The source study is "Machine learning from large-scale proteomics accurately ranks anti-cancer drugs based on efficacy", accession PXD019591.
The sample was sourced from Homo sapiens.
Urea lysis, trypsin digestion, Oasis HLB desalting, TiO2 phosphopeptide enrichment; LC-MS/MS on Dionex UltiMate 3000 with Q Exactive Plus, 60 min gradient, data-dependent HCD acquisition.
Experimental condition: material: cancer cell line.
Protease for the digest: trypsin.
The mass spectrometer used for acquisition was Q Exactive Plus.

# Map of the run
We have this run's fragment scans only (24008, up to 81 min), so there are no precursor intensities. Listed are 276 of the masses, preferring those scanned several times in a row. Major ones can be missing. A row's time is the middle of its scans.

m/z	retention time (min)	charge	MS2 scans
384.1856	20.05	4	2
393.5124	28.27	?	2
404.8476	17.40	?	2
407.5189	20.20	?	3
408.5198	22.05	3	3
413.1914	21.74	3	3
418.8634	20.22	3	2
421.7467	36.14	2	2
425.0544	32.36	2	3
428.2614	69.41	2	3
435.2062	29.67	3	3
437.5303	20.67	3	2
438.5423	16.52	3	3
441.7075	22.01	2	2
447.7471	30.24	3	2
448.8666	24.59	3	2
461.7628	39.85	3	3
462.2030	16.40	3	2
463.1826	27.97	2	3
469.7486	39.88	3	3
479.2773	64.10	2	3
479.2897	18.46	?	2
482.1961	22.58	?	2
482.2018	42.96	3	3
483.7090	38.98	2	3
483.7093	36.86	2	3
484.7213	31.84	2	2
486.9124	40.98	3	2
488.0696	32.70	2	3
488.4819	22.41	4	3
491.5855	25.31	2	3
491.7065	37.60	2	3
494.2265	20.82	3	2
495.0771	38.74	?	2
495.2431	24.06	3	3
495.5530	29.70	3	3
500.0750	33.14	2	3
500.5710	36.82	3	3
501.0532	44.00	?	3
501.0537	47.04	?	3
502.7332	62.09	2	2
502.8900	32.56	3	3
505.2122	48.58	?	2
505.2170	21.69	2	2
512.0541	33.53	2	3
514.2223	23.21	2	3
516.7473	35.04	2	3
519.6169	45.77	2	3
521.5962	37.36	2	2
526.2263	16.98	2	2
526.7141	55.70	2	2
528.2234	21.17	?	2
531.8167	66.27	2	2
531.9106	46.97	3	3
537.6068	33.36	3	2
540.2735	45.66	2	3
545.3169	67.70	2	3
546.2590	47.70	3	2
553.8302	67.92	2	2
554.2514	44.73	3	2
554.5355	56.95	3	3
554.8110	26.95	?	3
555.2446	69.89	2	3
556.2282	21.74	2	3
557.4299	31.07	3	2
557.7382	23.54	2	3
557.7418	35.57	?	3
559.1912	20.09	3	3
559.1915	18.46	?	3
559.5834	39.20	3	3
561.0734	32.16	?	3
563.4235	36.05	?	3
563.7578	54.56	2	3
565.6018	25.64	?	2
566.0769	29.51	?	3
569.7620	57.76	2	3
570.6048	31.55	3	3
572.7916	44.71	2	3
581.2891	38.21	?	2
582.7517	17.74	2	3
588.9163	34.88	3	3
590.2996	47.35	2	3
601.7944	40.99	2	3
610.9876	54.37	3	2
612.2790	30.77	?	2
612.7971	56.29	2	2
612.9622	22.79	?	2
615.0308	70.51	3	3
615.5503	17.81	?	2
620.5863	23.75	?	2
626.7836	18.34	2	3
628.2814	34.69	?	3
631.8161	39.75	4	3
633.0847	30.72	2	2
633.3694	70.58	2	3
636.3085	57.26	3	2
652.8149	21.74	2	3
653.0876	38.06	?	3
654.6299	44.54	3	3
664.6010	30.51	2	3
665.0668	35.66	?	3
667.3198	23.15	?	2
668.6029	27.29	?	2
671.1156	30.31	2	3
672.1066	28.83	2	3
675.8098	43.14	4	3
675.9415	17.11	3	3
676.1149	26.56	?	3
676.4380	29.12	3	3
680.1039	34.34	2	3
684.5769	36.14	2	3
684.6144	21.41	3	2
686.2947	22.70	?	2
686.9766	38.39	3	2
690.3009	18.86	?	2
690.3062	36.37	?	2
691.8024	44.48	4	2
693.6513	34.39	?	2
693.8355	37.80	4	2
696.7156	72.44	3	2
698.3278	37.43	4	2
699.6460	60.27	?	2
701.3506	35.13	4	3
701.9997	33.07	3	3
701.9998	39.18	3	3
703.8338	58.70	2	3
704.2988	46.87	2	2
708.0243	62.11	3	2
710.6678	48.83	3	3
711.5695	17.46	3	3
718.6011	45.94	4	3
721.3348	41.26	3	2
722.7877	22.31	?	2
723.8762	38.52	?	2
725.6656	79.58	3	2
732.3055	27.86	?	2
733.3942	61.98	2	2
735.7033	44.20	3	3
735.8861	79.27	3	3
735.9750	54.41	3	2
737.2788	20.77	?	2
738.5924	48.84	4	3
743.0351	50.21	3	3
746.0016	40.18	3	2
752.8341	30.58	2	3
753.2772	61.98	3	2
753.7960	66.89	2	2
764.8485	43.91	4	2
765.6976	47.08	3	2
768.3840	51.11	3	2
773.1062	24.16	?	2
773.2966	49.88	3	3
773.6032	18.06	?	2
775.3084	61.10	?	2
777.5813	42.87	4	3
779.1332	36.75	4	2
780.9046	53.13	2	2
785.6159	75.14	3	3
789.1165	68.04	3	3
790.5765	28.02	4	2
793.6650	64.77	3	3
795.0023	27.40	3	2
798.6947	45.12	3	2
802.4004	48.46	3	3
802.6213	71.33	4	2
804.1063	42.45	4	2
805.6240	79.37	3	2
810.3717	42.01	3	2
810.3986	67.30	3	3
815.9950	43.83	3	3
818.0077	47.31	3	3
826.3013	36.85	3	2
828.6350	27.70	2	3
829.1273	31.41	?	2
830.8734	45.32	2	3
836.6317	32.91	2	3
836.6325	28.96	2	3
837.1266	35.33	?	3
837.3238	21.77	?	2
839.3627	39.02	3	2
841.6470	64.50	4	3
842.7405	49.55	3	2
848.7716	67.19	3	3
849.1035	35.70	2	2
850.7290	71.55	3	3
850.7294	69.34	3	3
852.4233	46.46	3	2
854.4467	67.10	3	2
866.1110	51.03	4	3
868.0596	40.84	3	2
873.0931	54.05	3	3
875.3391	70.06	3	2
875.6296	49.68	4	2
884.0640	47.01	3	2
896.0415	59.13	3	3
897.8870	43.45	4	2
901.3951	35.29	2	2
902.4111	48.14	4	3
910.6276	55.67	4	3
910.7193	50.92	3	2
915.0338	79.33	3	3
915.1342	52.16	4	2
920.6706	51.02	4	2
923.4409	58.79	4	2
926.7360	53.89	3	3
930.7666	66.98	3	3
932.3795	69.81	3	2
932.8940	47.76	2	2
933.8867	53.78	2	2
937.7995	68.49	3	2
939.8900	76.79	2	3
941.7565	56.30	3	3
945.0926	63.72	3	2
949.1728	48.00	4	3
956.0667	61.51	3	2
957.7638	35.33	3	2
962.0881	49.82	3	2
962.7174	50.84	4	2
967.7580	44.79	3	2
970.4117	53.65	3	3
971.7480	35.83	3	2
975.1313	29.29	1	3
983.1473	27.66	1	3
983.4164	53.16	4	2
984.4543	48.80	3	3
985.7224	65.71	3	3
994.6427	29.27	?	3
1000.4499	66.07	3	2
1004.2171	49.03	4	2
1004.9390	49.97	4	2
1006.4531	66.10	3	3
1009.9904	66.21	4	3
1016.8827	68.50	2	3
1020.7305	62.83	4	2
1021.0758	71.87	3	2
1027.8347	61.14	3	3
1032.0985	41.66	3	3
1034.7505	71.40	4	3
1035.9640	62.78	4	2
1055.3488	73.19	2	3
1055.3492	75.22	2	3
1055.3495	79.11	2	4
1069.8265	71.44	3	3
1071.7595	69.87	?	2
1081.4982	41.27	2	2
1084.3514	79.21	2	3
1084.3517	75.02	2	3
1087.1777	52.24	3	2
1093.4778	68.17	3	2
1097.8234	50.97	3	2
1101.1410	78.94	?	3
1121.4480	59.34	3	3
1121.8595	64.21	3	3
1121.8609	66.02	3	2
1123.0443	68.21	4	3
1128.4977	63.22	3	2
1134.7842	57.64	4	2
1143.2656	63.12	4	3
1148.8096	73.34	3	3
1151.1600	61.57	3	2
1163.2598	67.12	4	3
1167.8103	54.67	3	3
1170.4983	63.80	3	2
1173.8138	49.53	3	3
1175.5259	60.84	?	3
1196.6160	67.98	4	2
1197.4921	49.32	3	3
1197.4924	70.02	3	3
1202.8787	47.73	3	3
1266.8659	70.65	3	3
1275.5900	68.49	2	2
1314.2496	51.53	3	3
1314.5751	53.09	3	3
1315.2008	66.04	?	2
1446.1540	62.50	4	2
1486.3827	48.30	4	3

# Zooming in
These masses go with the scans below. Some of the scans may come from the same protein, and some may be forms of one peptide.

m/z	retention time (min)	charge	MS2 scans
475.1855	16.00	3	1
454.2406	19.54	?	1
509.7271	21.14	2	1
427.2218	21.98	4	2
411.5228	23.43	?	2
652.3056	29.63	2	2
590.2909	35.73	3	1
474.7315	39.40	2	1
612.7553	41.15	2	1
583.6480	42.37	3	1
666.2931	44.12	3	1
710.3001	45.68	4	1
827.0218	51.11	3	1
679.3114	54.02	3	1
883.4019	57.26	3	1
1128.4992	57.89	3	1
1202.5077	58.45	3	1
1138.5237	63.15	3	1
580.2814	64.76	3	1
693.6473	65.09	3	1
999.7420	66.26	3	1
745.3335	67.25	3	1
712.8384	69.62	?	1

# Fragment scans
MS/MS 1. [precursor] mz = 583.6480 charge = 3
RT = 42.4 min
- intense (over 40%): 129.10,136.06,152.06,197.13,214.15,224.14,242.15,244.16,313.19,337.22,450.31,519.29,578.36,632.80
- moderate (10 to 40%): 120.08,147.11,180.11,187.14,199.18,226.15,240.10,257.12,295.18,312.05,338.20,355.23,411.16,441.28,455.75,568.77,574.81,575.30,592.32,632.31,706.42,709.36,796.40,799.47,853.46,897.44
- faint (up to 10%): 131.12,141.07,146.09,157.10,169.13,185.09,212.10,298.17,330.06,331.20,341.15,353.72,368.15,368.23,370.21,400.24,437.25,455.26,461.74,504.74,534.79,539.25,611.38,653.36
Ions assigned:
ion	m/z
y1	147.11
y3-98(2+)	157.10
a2	214.15
b2-18	224.14
y2-18	226.15
b2	242.15
y2	244.16
int. QQ	257.12
y3-98	313.19
b3-18	337.22
b3-17	338.20
b3	355.23
int. LQQ	370.21
y8-98(2+)	400.24
y3	411.16
y4-98	441.28
b4-18	450.31
y9-17(2+)	504.74
y10-17(2+)	568.77
b5-18	578.36
y11-98(2+)	592.32
y6-98	611.38
y11-18(2+)	632.31
y11-17(2+)	632.80
b6-18	706.42
y6	709.36
y7	796.40
y8-98	799.47
y8	897.44
Peptide: QLLLQQQTSGLKS[Phospho]PK
Match probability: 0.99
From: Forkhead box protein P2 (FOXP2, O15409)

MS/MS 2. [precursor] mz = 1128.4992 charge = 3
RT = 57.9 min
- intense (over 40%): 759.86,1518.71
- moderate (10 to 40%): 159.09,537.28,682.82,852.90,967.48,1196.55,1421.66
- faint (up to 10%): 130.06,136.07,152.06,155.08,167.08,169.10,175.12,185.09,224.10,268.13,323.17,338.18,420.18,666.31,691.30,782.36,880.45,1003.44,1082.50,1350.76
Ions assigned:
ion	m/z
int. PG	155.08
immonium W	159.09
b2-18	167.08
int. PA	169.10
y1	175.12
b2	185.09
b3-98	268.13
int. PGPA	323.17
y2	338.18
y4	537.28
y5	666.31
y12(2+)	682.82
b13-98(2+)	691.30
y14(2+)	759.86
y15(2+)	852.90
y7	880.45
y8	967.48
y9	1082.50
y10	1196.55
y13	1421.66
y14	1518.71
Peptide: SPT[Phospho]TSPIYHN[Deamidated]GQDLSWPGPANDSTLEAQYR
Match probability: 0.85
From: Docking protein 3 (DOK3, Q7L591)

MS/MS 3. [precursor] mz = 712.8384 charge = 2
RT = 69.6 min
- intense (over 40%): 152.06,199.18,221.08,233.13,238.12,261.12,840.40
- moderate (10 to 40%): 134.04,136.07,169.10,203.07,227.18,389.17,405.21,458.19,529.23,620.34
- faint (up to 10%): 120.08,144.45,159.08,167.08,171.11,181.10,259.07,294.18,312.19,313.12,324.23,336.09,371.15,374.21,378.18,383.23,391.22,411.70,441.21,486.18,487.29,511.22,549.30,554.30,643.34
Ions assigned:
ion	m/z
y1	134.04
a2	199.18
y2-18	203.07
y2	221.08
b2	227.18
int. PTL-18	294.18
int. PTL	312.19
b3	324.23
int. AS[Phospho]P	336.09
y4-18	371.15
int. LPY	374.21
int. PTLA	383.23
y4	389.17
y5-98	458.19
b4	487.29
y6-98	529.23
int. PYPTLA	643.34
y9-98	840.40
Peptide: LLPYPTLAS[Phospho]PASD
Match probability: 0.98
From: TCF3 fusion partner (TFPT, P0C1Z6)

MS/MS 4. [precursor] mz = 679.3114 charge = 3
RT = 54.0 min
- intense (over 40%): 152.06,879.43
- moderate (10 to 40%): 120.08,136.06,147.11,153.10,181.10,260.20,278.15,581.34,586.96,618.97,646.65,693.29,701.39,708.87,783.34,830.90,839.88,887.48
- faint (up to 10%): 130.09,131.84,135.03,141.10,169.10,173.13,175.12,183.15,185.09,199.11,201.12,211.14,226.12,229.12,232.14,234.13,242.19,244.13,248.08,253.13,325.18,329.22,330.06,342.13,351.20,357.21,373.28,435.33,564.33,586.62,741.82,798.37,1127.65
Ions assigned:
ion	m/z
immonium F	120.08
y1-17	130.09
int. PA-28	141.10
y1	147.11
int. PA	169.10
b2-98	181.10
y2-18	242.19
y2	260.20
b3-98	278.15
int. PED	342.13
y3	373.28
y10(2+)	564.33
y15(3+)	586.62
y15(3+) iso1	586.96
y16(3+)	618.97
precursor-98(3+)	646.65
y12(2+)	708.87
b14-98(2+)	783.34
y14(2+)	830.90
b15-98(2+)	839.88
y15(2+)	879.43
y10	1127.65
Peptide: T[Phospho]PPEDC[Carbamidomethyl]EGPFRPAEILK
Match probability: 0.90
From: Nuclear pore complex protein Nup153 (NUP153, P49790)

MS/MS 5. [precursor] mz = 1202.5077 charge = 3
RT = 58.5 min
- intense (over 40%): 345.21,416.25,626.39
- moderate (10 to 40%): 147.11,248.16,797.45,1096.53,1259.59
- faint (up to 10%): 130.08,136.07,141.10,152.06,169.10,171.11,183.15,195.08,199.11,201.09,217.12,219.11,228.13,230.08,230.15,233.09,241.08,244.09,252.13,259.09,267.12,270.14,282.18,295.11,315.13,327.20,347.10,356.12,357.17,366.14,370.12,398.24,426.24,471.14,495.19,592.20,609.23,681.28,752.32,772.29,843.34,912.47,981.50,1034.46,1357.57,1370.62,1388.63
Ions assigned:
ion	m/z
y1-17	130.08
immonium Y	136.07
int. AP-28	141.10
y1	147.11
int. AP	169.10
int. PT-28	171.11
int. PT	199.11
int. AE	201.09
int. VQ	228.13
int. DN	230.08
y2-18	230.15
int. EE-18	241.08
int. EN	244.09
y2	248.16
int. PTA-18	252.13
int. EE	259.09
a2	267.12
int. PTA	270.14
int. PIA	282.18
b2	295.11
int. AEN	315.13
y3-18	327.20
y3	345.21
int. VQE	357.17
b3	366.14
y4-18	398.24
y4	416.25
int. PTAGV	426.24
b4	495.19
b5-17	592.20
b5	609.23
y6	626.39
y8	797.45
y9	912.47
y10-98	981.50
b10	1034.46
y11-98	1096.53
y12-98	1259.59
y12	1357.57
y13-98	1388.63
Peptide: YMAENPTAGVVQEEEEDNLEYDS[Phospho]DGNPIAPTK
Match probability: 0.99
From: ATP-dependent RNA helicase DDX42 (DDX42, Q86XP3)

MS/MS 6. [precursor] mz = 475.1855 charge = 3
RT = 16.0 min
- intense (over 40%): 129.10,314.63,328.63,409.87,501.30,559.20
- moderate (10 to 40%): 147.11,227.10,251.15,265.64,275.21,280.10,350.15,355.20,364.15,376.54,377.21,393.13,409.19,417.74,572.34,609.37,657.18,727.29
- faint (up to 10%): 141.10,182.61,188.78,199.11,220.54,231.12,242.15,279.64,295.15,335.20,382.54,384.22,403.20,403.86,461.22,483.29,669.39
Ions assigned:
ion	m/z
y1-18	129.10
y1	147.11
y4-18(2+)	242.15
y4(2+)	251.15
y2	275.21
y6(2+)	335.20
int. PEK	355.20
b3-98	393.13
y4-18	483.29
y4	501.30
y5	572.34
b5-98	657.18
y6	669.39
Peptide: S[Phospho]RS[Phospho]PS[Phospho]PAPEKK
Match probability: 0.99
From: Serine/arginine repetitive matrix protein 1 (SRRM1, Q8IYB3)

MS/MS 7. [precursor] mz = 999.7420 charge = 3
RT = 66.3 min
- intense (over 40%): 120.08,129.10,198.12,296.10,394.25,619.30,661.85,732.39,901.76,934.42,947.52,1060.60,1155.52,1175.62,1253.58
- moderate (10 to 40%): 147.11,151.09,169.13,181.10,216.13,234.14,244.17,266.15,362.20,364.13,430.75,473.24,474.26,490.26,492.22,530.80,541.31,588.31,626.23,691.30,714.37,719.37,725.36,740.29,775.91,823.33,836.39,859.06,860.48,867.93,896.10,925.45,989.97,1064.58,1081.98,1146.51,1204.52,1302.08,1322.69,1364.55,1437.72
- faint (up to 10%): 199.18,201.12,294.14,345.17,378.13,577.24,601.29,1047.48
Ions assigned:
ion	m/z
immonium F	120.08
y1-18	129.10
y1	147.11
b2-98	198.12
y2-18	216.13
y2	234.14
b2	296.10
y3-17	345.17
y3	362.20
int. S[Phospho]PV	364.13
int. DFD	378.13
b4-98	394.25
y7(2+)	430.75
y4-17	473.24
y8(2+)	474.26
y4	490.26
b4	492.22
y9(2+)	530.80
b5-98	541.31
y10(2+)	588.31
y5-18	601.29
y5	619.30
y11(2+)	661.85
y6-18	714.37
y12(2+)	719.37
y6	732.39
y13(2+)	775.91
b7-98	823.33
y7	860.48
y15-98(2+)	867.93
y16-98(2+)	925.45
y8	947.52
y17-98(2+)	989.97
y18-98(2+)	1047.48
y9	1060.60
y10	1175.62
y20-98(2+)	1204.52
y11	1322.69
y12	1437.72
Peptide: KS[Phospho]PVFS[Phospho]DEDS[Phospho]DLDFDISKLEQQSK
Match probability: 0.98
From: U3 small nucleolar ribonucleoprotein protein MPP10 (MPHOSPH10, O00566)

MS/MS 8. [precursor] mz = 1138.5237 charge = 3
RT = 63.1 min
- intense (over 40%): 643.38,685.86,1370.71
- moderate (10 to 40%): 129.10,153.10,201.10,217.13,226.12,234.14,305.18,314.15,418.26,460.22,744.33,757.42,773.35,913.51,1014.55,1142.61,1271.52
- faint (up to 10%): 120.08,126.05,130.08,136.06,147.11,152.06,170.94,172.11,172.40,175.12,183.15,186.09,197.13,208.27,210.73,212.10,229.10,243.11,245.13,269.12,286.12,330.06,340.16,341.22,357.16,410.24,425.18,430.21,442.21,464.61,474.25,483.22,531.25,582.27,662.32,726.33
Ions assigned:
ion	m/z
immonium F	120.08
y1-18	129.10
y1	147.11
int. GQ	186.09
int. PM-28	201.10
int. NP	212.10
int. PF-28	217.13
int. QP	226.12
int. PM	229.10
y2	234.14
int. GGQ	243.11
int. PF	245.13
int. PMG	286.12
y3	305.18
int. QAGG	314.15
int. NPQ	340.16
int. QPM	357.16
int. PQLA	410.24
y4	418.26
int. PFGQ	430.21
b5-18	442.21
b5	460.22
int. PFSQA	531.25
y6	643.38
y14(2+)	685.86
b8-98	744.33
y7	757.42
y9	913.51
y10	1014.55
y12	1142.61
b12	1271.52
y14	1370.71
Peptide: MGITGNTS[Phospho]PFGQPFSQAGGQPMGATGVNPQLASK
Match probability: 0.70
Lower-ranked matches: MGITGNT[Phospho]SPFGQPFSQAGGQPMGATGVNPQLASK 0.15
From: CREB-binding protein (CREBBP, Q92793)

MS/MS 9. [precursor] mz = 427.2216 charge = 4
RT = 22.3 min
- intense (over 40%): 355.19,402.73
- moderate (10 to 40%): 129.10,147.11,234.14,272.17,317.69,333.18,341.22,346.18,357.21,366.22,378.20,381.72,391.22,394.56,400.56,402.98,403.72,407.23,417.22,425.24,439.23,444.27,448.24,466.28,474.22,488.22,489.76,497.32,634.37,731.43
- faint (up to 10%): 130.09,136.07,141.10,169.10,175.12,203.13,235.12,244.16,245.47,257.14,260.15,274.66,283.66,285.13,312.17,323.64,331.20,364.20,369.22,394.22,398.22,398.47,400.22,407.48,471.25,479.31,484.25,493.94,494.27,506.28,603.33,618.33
Ions assigned:
ion	m/z
y1-18	129.10
y1-17	130.09
int. PA-28	141.10
y1	147.11
int. PA	169.10
y2	244.16
y5(2+)	317.69
y3	341.22
b6-98(2+)	355.19
y6(2+)	366.22
int. PHR	391.22
precursor-98(4+)	402.73
precursor-98(4+) iso1	402.98
b7-98(2+)	403.72
b8-98(2+)	439.23
y4-18	479.31
int. ERPT	484.25
b8(2+)	488.22
y4	497.32
y5	634.37
y6	731.43
Peptide: RERPTS[Phospho]PAPHRPPK
Match probability: 0.85
Lower-ranked matches: RERPT[Phospho]SPAPHRPPK 0.15
From: NAD-dependent protein deacylase sirtuin-6 (SIRT6, Q8N6T7)

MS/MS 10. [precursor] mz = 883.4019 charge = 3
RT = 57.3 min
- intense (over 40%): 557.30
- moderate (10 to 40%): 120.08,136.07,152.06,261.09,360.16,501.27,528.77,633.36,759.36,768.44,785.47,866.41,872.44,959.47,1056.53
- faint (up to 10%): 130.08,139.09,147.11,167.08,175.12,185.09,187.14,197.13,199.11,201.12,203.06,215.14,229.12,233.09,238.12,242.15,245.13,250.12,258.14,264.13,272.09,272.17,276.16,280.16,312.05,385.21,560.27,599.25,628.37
Ions assigned:
ion	m/z
int. SP-18	167.08
y1	175.12
int. SP	185.09
int. TP	199.11
int. LS	201.12
int. SD	203.06
int. EV	229.12
a2	233.09
int. GLS	258.14
b2	261.09
y2	272.17
b3	360.16
int. PSLS	385.21
y10(2+)	528.77
y5	557.30
b5	560.27
y7	759.36
y8	872.44
y9	959.47
y10	1056.53
Peptide: MEVLSPAS[Phospho]PGGLSDGNPSLSDPSTPR
Match probability: 0.60
Lower-ranked matches: MEVLSPASPGGLS[Phospho]DGNPSLSDPSTPR 0.25
From: Myb/SANT-like DNA-binding domain-containing protein 2 (MSANTD2, Q6P1R3)

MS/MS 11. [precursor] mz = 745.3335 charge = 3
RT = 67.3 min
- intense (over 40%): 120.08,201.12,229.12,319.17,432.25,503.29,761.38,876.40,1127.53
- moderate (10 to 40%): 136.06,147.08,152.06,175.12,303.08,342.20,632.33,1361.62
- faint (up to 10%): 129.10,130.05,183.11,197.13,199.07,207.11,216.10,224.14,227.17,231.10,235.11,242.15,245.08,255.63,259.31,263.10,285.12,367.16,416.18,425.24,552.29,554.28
Ions assigned:
ion	m/z
immonium F	120.08
y1	175.12
a2	201.12
int. SF-28	207.11
int. QS	216.10
int. LL	227.17
b2	229.12
int. TE	231.10
int. SF	235.11
int. ALG	242.15
int. DE	245.08
y3	319.17
b3	342.20
int. TEGQ	416.18
b4-18	425.24
y4	432.25
y5	503.29
b5-18	554.28
y6	632.33
y7	761.38
y8	876.40
Peptide: DLLTEGQSFS[Phospho]SLDEEALGSR
Match probability: 0.35
Lower-ranked matches: DLLTEGQS[Phospho]FSSLDEEALGSR 0.25; DLLTEGQSFSS[Phospho]LDEEALGSR 0.25
From: Phosphatidylinositol 4-phosphate 5-kinase type-1 beta (PIP5K1B, O14986)

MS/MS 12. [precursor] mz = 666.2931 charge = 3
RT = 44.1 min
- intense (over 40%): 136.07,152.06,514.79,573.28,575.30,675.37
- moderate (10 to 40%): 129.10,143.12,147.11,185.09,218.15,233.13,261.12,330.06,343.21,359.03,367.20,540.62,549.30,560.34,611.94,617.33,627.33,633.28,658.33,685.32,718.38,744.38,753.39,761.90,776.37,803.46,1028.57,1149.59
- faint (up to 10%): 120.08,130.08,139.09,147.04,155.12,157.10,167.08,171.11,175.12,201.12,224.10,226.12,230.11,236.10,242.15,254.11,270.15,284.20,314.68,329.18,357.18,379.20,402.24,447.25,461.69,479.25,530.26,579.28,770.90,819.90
Ions assigned:
ion	m/z
y1-18	129.10
y1-17	130.08
y1	147.11
y2-17	201.12
y2	218.15
a2	233.13
b2	261.12
y3-17	329.18
y7(2+)	402.24
y4	447.25
y9(2+)	514.79
b5-98	530.26
y10-98(2+)	549.30
y5	560.34
y16(3+)	611.94
y6	675.37
y12(2+)	685.32
y14-98(2+)	776.37
y7	803.46
y9	1028.57
Peptide: YPSS[Phospho]ISSS[Phospho]PQKDLTQAK
Match probability: 0.75
Lower-ranked matches: YPS[Phospho]SISSS[Phospho]PQKDLTQAK 0.10
From: Ubiquitin-associated protein 2-like (UBAP2L, Q14157)

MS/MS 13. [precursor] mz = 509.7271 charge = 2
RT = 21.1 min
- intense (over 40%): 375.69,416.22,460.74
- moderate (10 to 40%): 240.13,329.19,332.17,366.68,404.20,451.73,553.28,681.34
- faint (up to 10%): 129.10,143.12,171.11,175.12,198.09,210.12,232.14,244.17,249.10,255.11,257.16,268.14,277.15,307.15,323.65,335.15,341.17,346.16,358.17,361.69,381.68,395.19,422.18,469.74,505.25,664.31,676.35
Ions assigned:
ion	m/z
a2	143.12
b2	171.11
y1	175.12
y2	232.14
b3-98	240.13
y5-18(2+)	268.14
y5(2+)	277.15
y3	329.19
y6-18(2+)	332.17
y6(2+)	341.17
y7-98(2+)	375.69
y8-98(2+)	404.20
y4	416.22
precursor-98(2+)	460.74
b5-98	505.25
y5	553.28
y6-17	664.31
y6	681.34
Peptide: LGS[Phospho]QHSPGR
Match probability: 0.99
From: Abl interactor 1 (ABI1, Q8IZP0)

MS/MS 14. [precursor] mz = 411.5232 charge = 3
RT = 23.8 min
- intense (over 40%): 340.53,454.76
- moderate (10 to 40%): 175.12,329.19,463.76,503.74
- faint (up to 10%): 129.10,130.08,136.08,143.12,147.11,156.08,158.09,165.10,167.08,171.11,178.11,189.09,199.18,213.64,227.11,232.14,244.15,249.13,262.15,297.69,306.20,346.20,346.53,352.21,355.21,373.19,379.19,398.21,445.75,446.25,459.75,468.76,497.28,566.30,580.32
Ions assigned:
ion	m/z
y1-17	158.09
y3(2+)	165.10
y1	175.12
b3-17(2+)	178.11
y2	232.14
y3	329.19
b3-17	355.21
y4-98	398.21
y5-98	497.28
y9-98(2+)	503.74
Peptide: KSRVS[Phospho]VS[Phospho]PGR
Match probability: 0.40
Lower-ranked matches: KS[Phospho]RVSVS[Phospho]PGR 0.20
From: Serine/arginine repetitive matrix protein 1 (SRRM1, Q8IYB3), if the peptide is right

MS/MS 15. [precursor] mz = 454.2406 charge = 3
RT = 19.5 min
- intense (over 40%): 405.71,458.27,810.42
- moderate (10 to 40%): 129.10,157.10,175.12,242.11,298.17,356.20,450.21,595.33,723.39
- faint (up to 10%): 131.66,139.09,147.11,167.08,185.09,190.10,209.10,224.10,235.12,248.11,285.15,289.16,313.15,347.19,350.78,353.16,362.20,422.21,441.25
Ions assigned: none made
Peptide: no peptide assigned

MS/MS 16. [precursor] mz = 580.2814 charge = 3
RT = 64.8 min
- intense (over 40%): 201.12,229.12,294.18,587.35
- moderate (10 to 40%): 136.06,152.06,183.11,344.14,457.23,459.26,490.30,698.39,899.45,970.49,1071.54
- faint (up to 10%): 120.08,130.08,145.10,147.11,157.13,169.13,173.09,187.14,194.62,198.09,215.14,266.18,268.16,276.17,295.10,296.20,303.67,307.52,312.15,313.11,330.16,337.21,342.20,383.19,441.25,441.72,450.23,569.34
Ions assigned:
ion	m/z
immonium F	120.08
y1-17	130.08
int. TA-28	145.10
y1	147.11
int. TA	173.09
int. LT-28	187.14
a2	201.12
int. LT	215.14
b2	229.12
y2-18	276.17
y2	294.18
int. DLT-18	312.15
int. DLT	330.16
b3	342.20
int. DLD	344.14
int. PPVF	441.25
y8-98(2+)	450.23
b4	457.23
y4	490.30
y5	587.35
y6-17	698.39
y8-98	899.45
y9-98	970.49
y10-98	1071.54
Peptide: LDLDLTADS[Phospho]QPPVFK
Match probability: 0.99
From: Transcription intermediary factor 1-beta (TRIM28, Q13263)

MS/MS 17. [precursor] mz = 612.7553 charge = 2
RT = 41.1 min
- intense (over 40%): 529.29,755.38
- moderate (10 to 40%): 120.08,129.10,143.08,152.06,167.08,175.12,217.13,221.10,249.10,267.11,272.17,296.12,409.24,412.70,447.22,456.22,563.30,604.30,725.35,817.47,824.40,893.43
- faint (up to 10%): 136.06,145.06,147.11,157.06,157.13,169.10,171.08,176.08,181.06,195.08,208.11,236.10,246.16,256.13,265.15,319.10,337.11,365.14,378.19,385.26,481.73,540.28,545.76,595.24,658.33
Ions assigned:
ion	m/z
y1	175.12
y2	246.16
y6(2+)	378.19
y7-98(2+)	412.70
y8-98(2+)	456.22
y4	529.29
y5	658.33
y6	755.38
y7-98	824.40
Peptide: AGSSS[Phospho]PEPWAR
Match probability: 0.99
From: Myb-related transcription factor, partner of profilin (MYPOP, Q86VE0)

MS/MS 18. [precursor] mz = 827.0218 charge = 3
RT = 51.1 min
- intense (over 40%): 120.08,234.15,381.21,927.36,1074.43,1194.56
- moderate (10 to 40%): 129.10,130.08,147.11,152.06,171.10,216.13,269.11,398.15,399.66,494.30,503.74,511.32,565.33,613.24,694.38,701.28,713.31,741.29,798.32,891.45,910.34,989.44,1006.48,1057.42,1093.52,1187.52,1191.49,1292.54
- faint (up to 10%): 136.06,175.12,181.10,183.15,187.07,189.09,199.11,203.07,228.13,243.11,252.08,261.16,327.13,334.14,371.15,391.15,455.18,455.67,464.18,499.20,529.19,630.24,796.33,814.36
Ions assigned:
ion	m/z
immonium F	120.08
y1-18	129.10
y1-17	130.08
y1	147.11
int. GE	187.07
int. TS	189.09
int. SD	203.07
y2-18	216.13
y2	234.15
int. NQ	243.11
int. FI	261.16
b2	269.11
int. GEF	334.14
b6(2+)	371.15
y3	381.21
b7-17(2+)	391.15
b3	398.15
b7(2+)	399.66
b8-18(2+)	455.18
b8-17(2+)	455.67
b8(2+)	464.18
y4	494.30
b4	499.20
y9-98(2+)	503.74
y5	565.33
b5	613.24
y6	694.38
a6	713.31
b6	741.29
b7	798.32
y8-98	891.45
b8-17	910.34
b8	927.36
y8	989.44
y9-98	1006.48
b9-17	1057.42
b9	1074.43
y10-98	1093.52
b10	1187.52
y10	1191.49
y11-98	1194.56
y11	1292.54
Peptide: MHETNQGEFITSDS[Phospho]QEALFSK
Match probability: 0.99
From: Deubiquitinase MYSM1 (MYSM1, Q5VVJ2)

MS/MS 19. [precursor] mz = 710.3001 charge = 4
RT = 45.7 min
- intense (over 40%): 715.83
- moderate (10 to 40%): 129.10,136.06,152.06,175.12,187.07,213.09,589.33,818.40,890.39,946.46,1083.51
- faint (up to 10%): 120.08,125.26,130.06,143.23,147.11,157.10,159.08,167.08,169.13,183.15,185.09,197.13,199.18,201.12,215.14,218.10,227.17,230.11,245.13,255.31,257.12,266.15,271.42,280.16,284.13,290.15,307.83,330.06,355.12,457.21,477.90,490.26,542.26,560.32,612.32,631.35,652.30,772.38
Ions assigned:
ion	m/z
int. PS-28	157.10
a2	159.08
int. PS-18	167.08
y1	175.12
int. PS	185.09
b2	187.07
int. SL	201.12
int. PD	213.09
a3	230.11
int. GAQ	257.12
int. DAP	284.13
y2	290.15
y4	490.26
y9(2+)	542.26
y5	589.33
y12(2+)	715.83
y13(2+)	772.38
y7	818.40
y8	946.46
y9	1083.51
Peptide: ADAPDAGAQS[Phospho]DSELPSYHQNDVSLDR
Match probability: 0.50
Lower-ranked matches: ADAPDAGAQSDS[Phospho]ELPSYHQNDVSLDR 0.35
From: Isoform 2 of Golgi-specific brefeldin A-resistance guanine nucleotide exchange factor 1 (GBF1, Q92538-2) (or a close relative)

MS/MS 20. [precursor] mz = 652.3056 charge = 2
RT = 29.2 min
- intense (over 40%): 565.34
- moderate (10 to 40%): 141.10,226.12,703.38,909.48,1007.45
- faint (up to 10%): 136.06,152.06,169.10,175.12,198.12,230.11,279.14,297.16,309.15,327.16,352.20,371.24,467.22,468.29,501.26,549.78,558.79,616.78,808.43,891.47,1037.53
Ions assigned:
ion	m/z
a2	141.10
b2	169.10
y1	175.12
int. PQ-28	198.12
int. PQ	226.12
int. QT	230.11
b3-18	279.14
b3	297.16
int. PQT-18	309.15
int. PQT	327.16
y3	371.24
b5-98	467.22
y4	468.29
y5	565.34
y11(2+)	616.78
y8-98	808.43
y9-98	909.48
y9	1007.45
y10-98	1037.53
Peptide: APQTS[Phospho]SSPPPVR
Match probability: 0.45
Lower-ranked matches: APQTSSS[Phospho]PPPVR 0.40; APQTSS[Phospho]SPPPVR 0.15
From: Serine/arginine repetitive matrix protein 1 (SRRM1, Q8IYB3)

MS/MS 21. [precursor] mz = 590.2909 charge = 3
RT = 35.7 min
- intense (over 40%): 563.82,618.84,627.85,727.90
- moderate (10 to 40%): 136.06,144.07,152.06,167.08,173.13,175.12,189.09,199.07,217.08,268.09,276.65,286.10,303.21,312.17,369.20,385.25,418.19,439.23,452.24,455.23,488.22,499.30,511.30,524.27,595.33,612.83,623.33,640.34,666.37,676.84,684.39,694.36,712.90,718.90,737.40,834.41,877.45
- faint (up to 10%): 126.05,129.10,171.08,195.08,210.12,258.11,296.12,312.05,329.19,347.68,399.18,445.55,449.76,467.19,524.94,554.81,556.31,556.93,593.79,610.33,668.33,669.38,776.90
Ions assigned:
ion	m/z
y1	175.12
a2	189.09
b2-18	199.07
b2	217.08
int. QE	258.11
b3-18	286.10
y2	303.21
y8-98(2+)	449.76
y9-98(2+)	499.30
y5-98	556.31
y10-98(2+)	563.82
y11-98(2+)	627.85
y11-17(2+)	668.33
y11(2+)	676.84
y12-98(2+)	684.39
y13-98(2+)	727.90
y13(2+)	776.90
Peptide: DTSIQEVVSRPSS[Phospho]KR
Match probability: 0.65
Lower-ranked matches: DTSIQEVVSRPS[Phospho]SKR 0.25; DTSIQEVVS[Phospho]RPSSKR 0.05
From: MAP7 domain-containing protein 3 (MAP7D3, Q8IWC1)

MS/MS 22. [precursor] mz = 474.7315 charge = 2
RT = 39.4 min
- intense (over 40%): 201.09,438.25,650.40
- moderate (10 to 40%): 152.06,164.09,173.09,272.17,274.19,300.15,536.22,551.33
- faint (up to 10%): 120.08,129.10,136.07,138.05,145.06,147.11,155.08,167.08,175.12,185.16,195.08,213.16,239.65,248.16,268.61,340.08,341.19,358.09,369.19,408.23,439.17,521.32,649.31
Ions assigned:
ion	m/z
a2	173.09
y1	175.12
int. VL-28	185.16
b2	201.09
int. VL	213.16
y4(2+)	268.61
y2	272.17
b3	300.15
y3-98	341.19
y4-98	438.25
y3	439.17
y4	536.22
y5-98	551.33
y5	649.31
y6-98	650.40
Peptide: AEVLPS[Phospho]PR
Match probability: 0.99
From: DNA topoisomerase 2-alpha (TOP2A, P11388)

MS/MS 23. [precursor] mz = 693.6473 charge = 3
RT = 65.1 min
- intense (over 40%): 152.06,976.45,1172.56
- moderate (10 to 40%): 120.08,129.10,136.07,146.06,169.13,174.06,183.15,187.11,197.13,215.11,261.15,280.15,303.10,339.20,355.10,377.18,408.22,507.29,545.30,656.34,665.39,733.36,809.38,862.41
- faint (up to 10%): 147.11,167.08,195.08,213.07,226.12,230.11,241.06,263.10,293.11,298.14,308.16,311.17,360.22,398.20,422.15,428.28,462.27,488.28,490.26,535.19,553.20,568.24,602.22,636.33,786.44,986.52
Ions assigned:
ion	m/z
y1-18	129.10
a1	146.06
y1	147.11
b1	174.06
y2	261.15
b2	303.10
int. PVN	311.17
int. PLQ	339.20
y3	360.22
y4	488.28
b5-98	568.24
y6	733.36
b7-98	809.38
y7	862.41
y8	976.45
y10	1172.56
Peptide: [Acetyl]-MEVS[Phospho]PLQPVNENMQVNK
Match probability: 0.99
From: DNA topoisomerase 2-alpha (TOP2A, P11388)

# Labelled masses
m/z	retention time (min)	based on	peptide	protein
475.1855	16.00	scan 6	S[Phospho]RS[Phospho]PS[Phospho]PAPEKK	SRRM1
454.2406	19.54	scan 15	no label	-
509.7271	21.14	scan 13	LGS[Phospho]QHSPGR	ABI1
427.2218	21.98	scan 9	RERPTS[Phospho]PAPHRPPK (site uncertain)	SIRT6
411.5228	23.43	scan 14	KSRVS[Phospho]VS[Phospho]PGR (only a guess)	SRRM1, if the peptide is right
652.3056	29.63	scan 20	APQTS[Phospho]SSPPPVR (site uncertain)	SRRM1
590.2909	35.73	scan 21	DTSIQEVVSRPSS[Phospho]KR (site uncertain)	MAP7D3
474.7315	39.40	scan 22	AEVLPS[Phospho]PR	TOP2A
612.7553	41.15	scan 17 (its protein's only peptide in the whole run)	AGSSS[Phospho]PEPWAR	MYPOP (rests on one peptide)
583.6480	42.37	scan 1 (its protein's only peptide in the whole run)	QLLLQQQTSGLKS[Phospho]PK	FOXP2 (rests on one peptide)
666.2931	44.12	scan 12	YPSS[Phospho]ISSS[Phospho]PQKDLTQAK (site uncertain)	UBAP2L
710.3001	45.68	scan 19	ADAPDAGAQS[Phospho]DSELPSYHQNDVSLDR (site uncertain)	GBF1 (or a close relative)
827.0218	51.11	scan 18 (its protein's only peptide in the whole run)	MHETNQGEFITSDS[Phospho]QEALFSK	MYSM1 (rests on one peptide)
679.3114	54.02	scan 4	T[Phospho]PPEDC[Carbamidomethyl]EGPFRPAEILK	NUP153
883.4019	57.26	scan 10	MEVLSPAS[Phospho]PGGLSDGNPSLSDPSTPR (site uncertain)	MSANTD2
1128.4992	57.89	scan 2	SPT[Phospho]TSPIYHN[Deamidated]GQDLSWPGPANDSTLEAQYR	DOK3
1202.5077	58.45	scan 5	YMAENPTAGVVQEEEEDNLEYDS[Phospho]DGNPIAPTK	DDX42
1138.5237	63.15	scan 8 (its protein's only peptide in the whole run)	MGITGNTS[Phospho]PFGQPFSQAGGQPMGATGVNPQLASK (site uncertain)	CREBBP (rests on one peptide)
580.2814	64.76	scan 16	LDLDLTADS[Phospho]QPPVFK	TRIM28
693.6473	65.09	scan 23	[Acetyl]-MEVS[Phospho]PLQPVNENMQVNK	TOP2A
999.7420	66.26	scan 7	KS[Phospho]PVFS[Phospho]DEDS[Phospho]DLDFDISKLEQQSK	MPHOSPH10
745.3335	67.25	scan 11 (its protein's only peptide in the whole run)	DLLTEGQSFS[Phospho]SLDEEALGSR (site uncertain)	PIP5K1B (rests on one peptide)
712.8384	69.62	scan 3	LLPYPTLAS[Phospho]PASD	TFPT

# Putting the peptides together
- Scans 6 and 20: 2 peptides of Serine/arginine repetitive matrix protein 1 (SRRM1, Q8IYB3). These scans cover residues 207-217 and 690-701 of its 904 residues. Scan 14 may belong here too.
- Scans 22 and 23: 2 peptides of DNA topoisomerase 2-alpha (TOP2A, P11388). These scans cover residues 1-17 and 1208-1215 of its 1531 residues.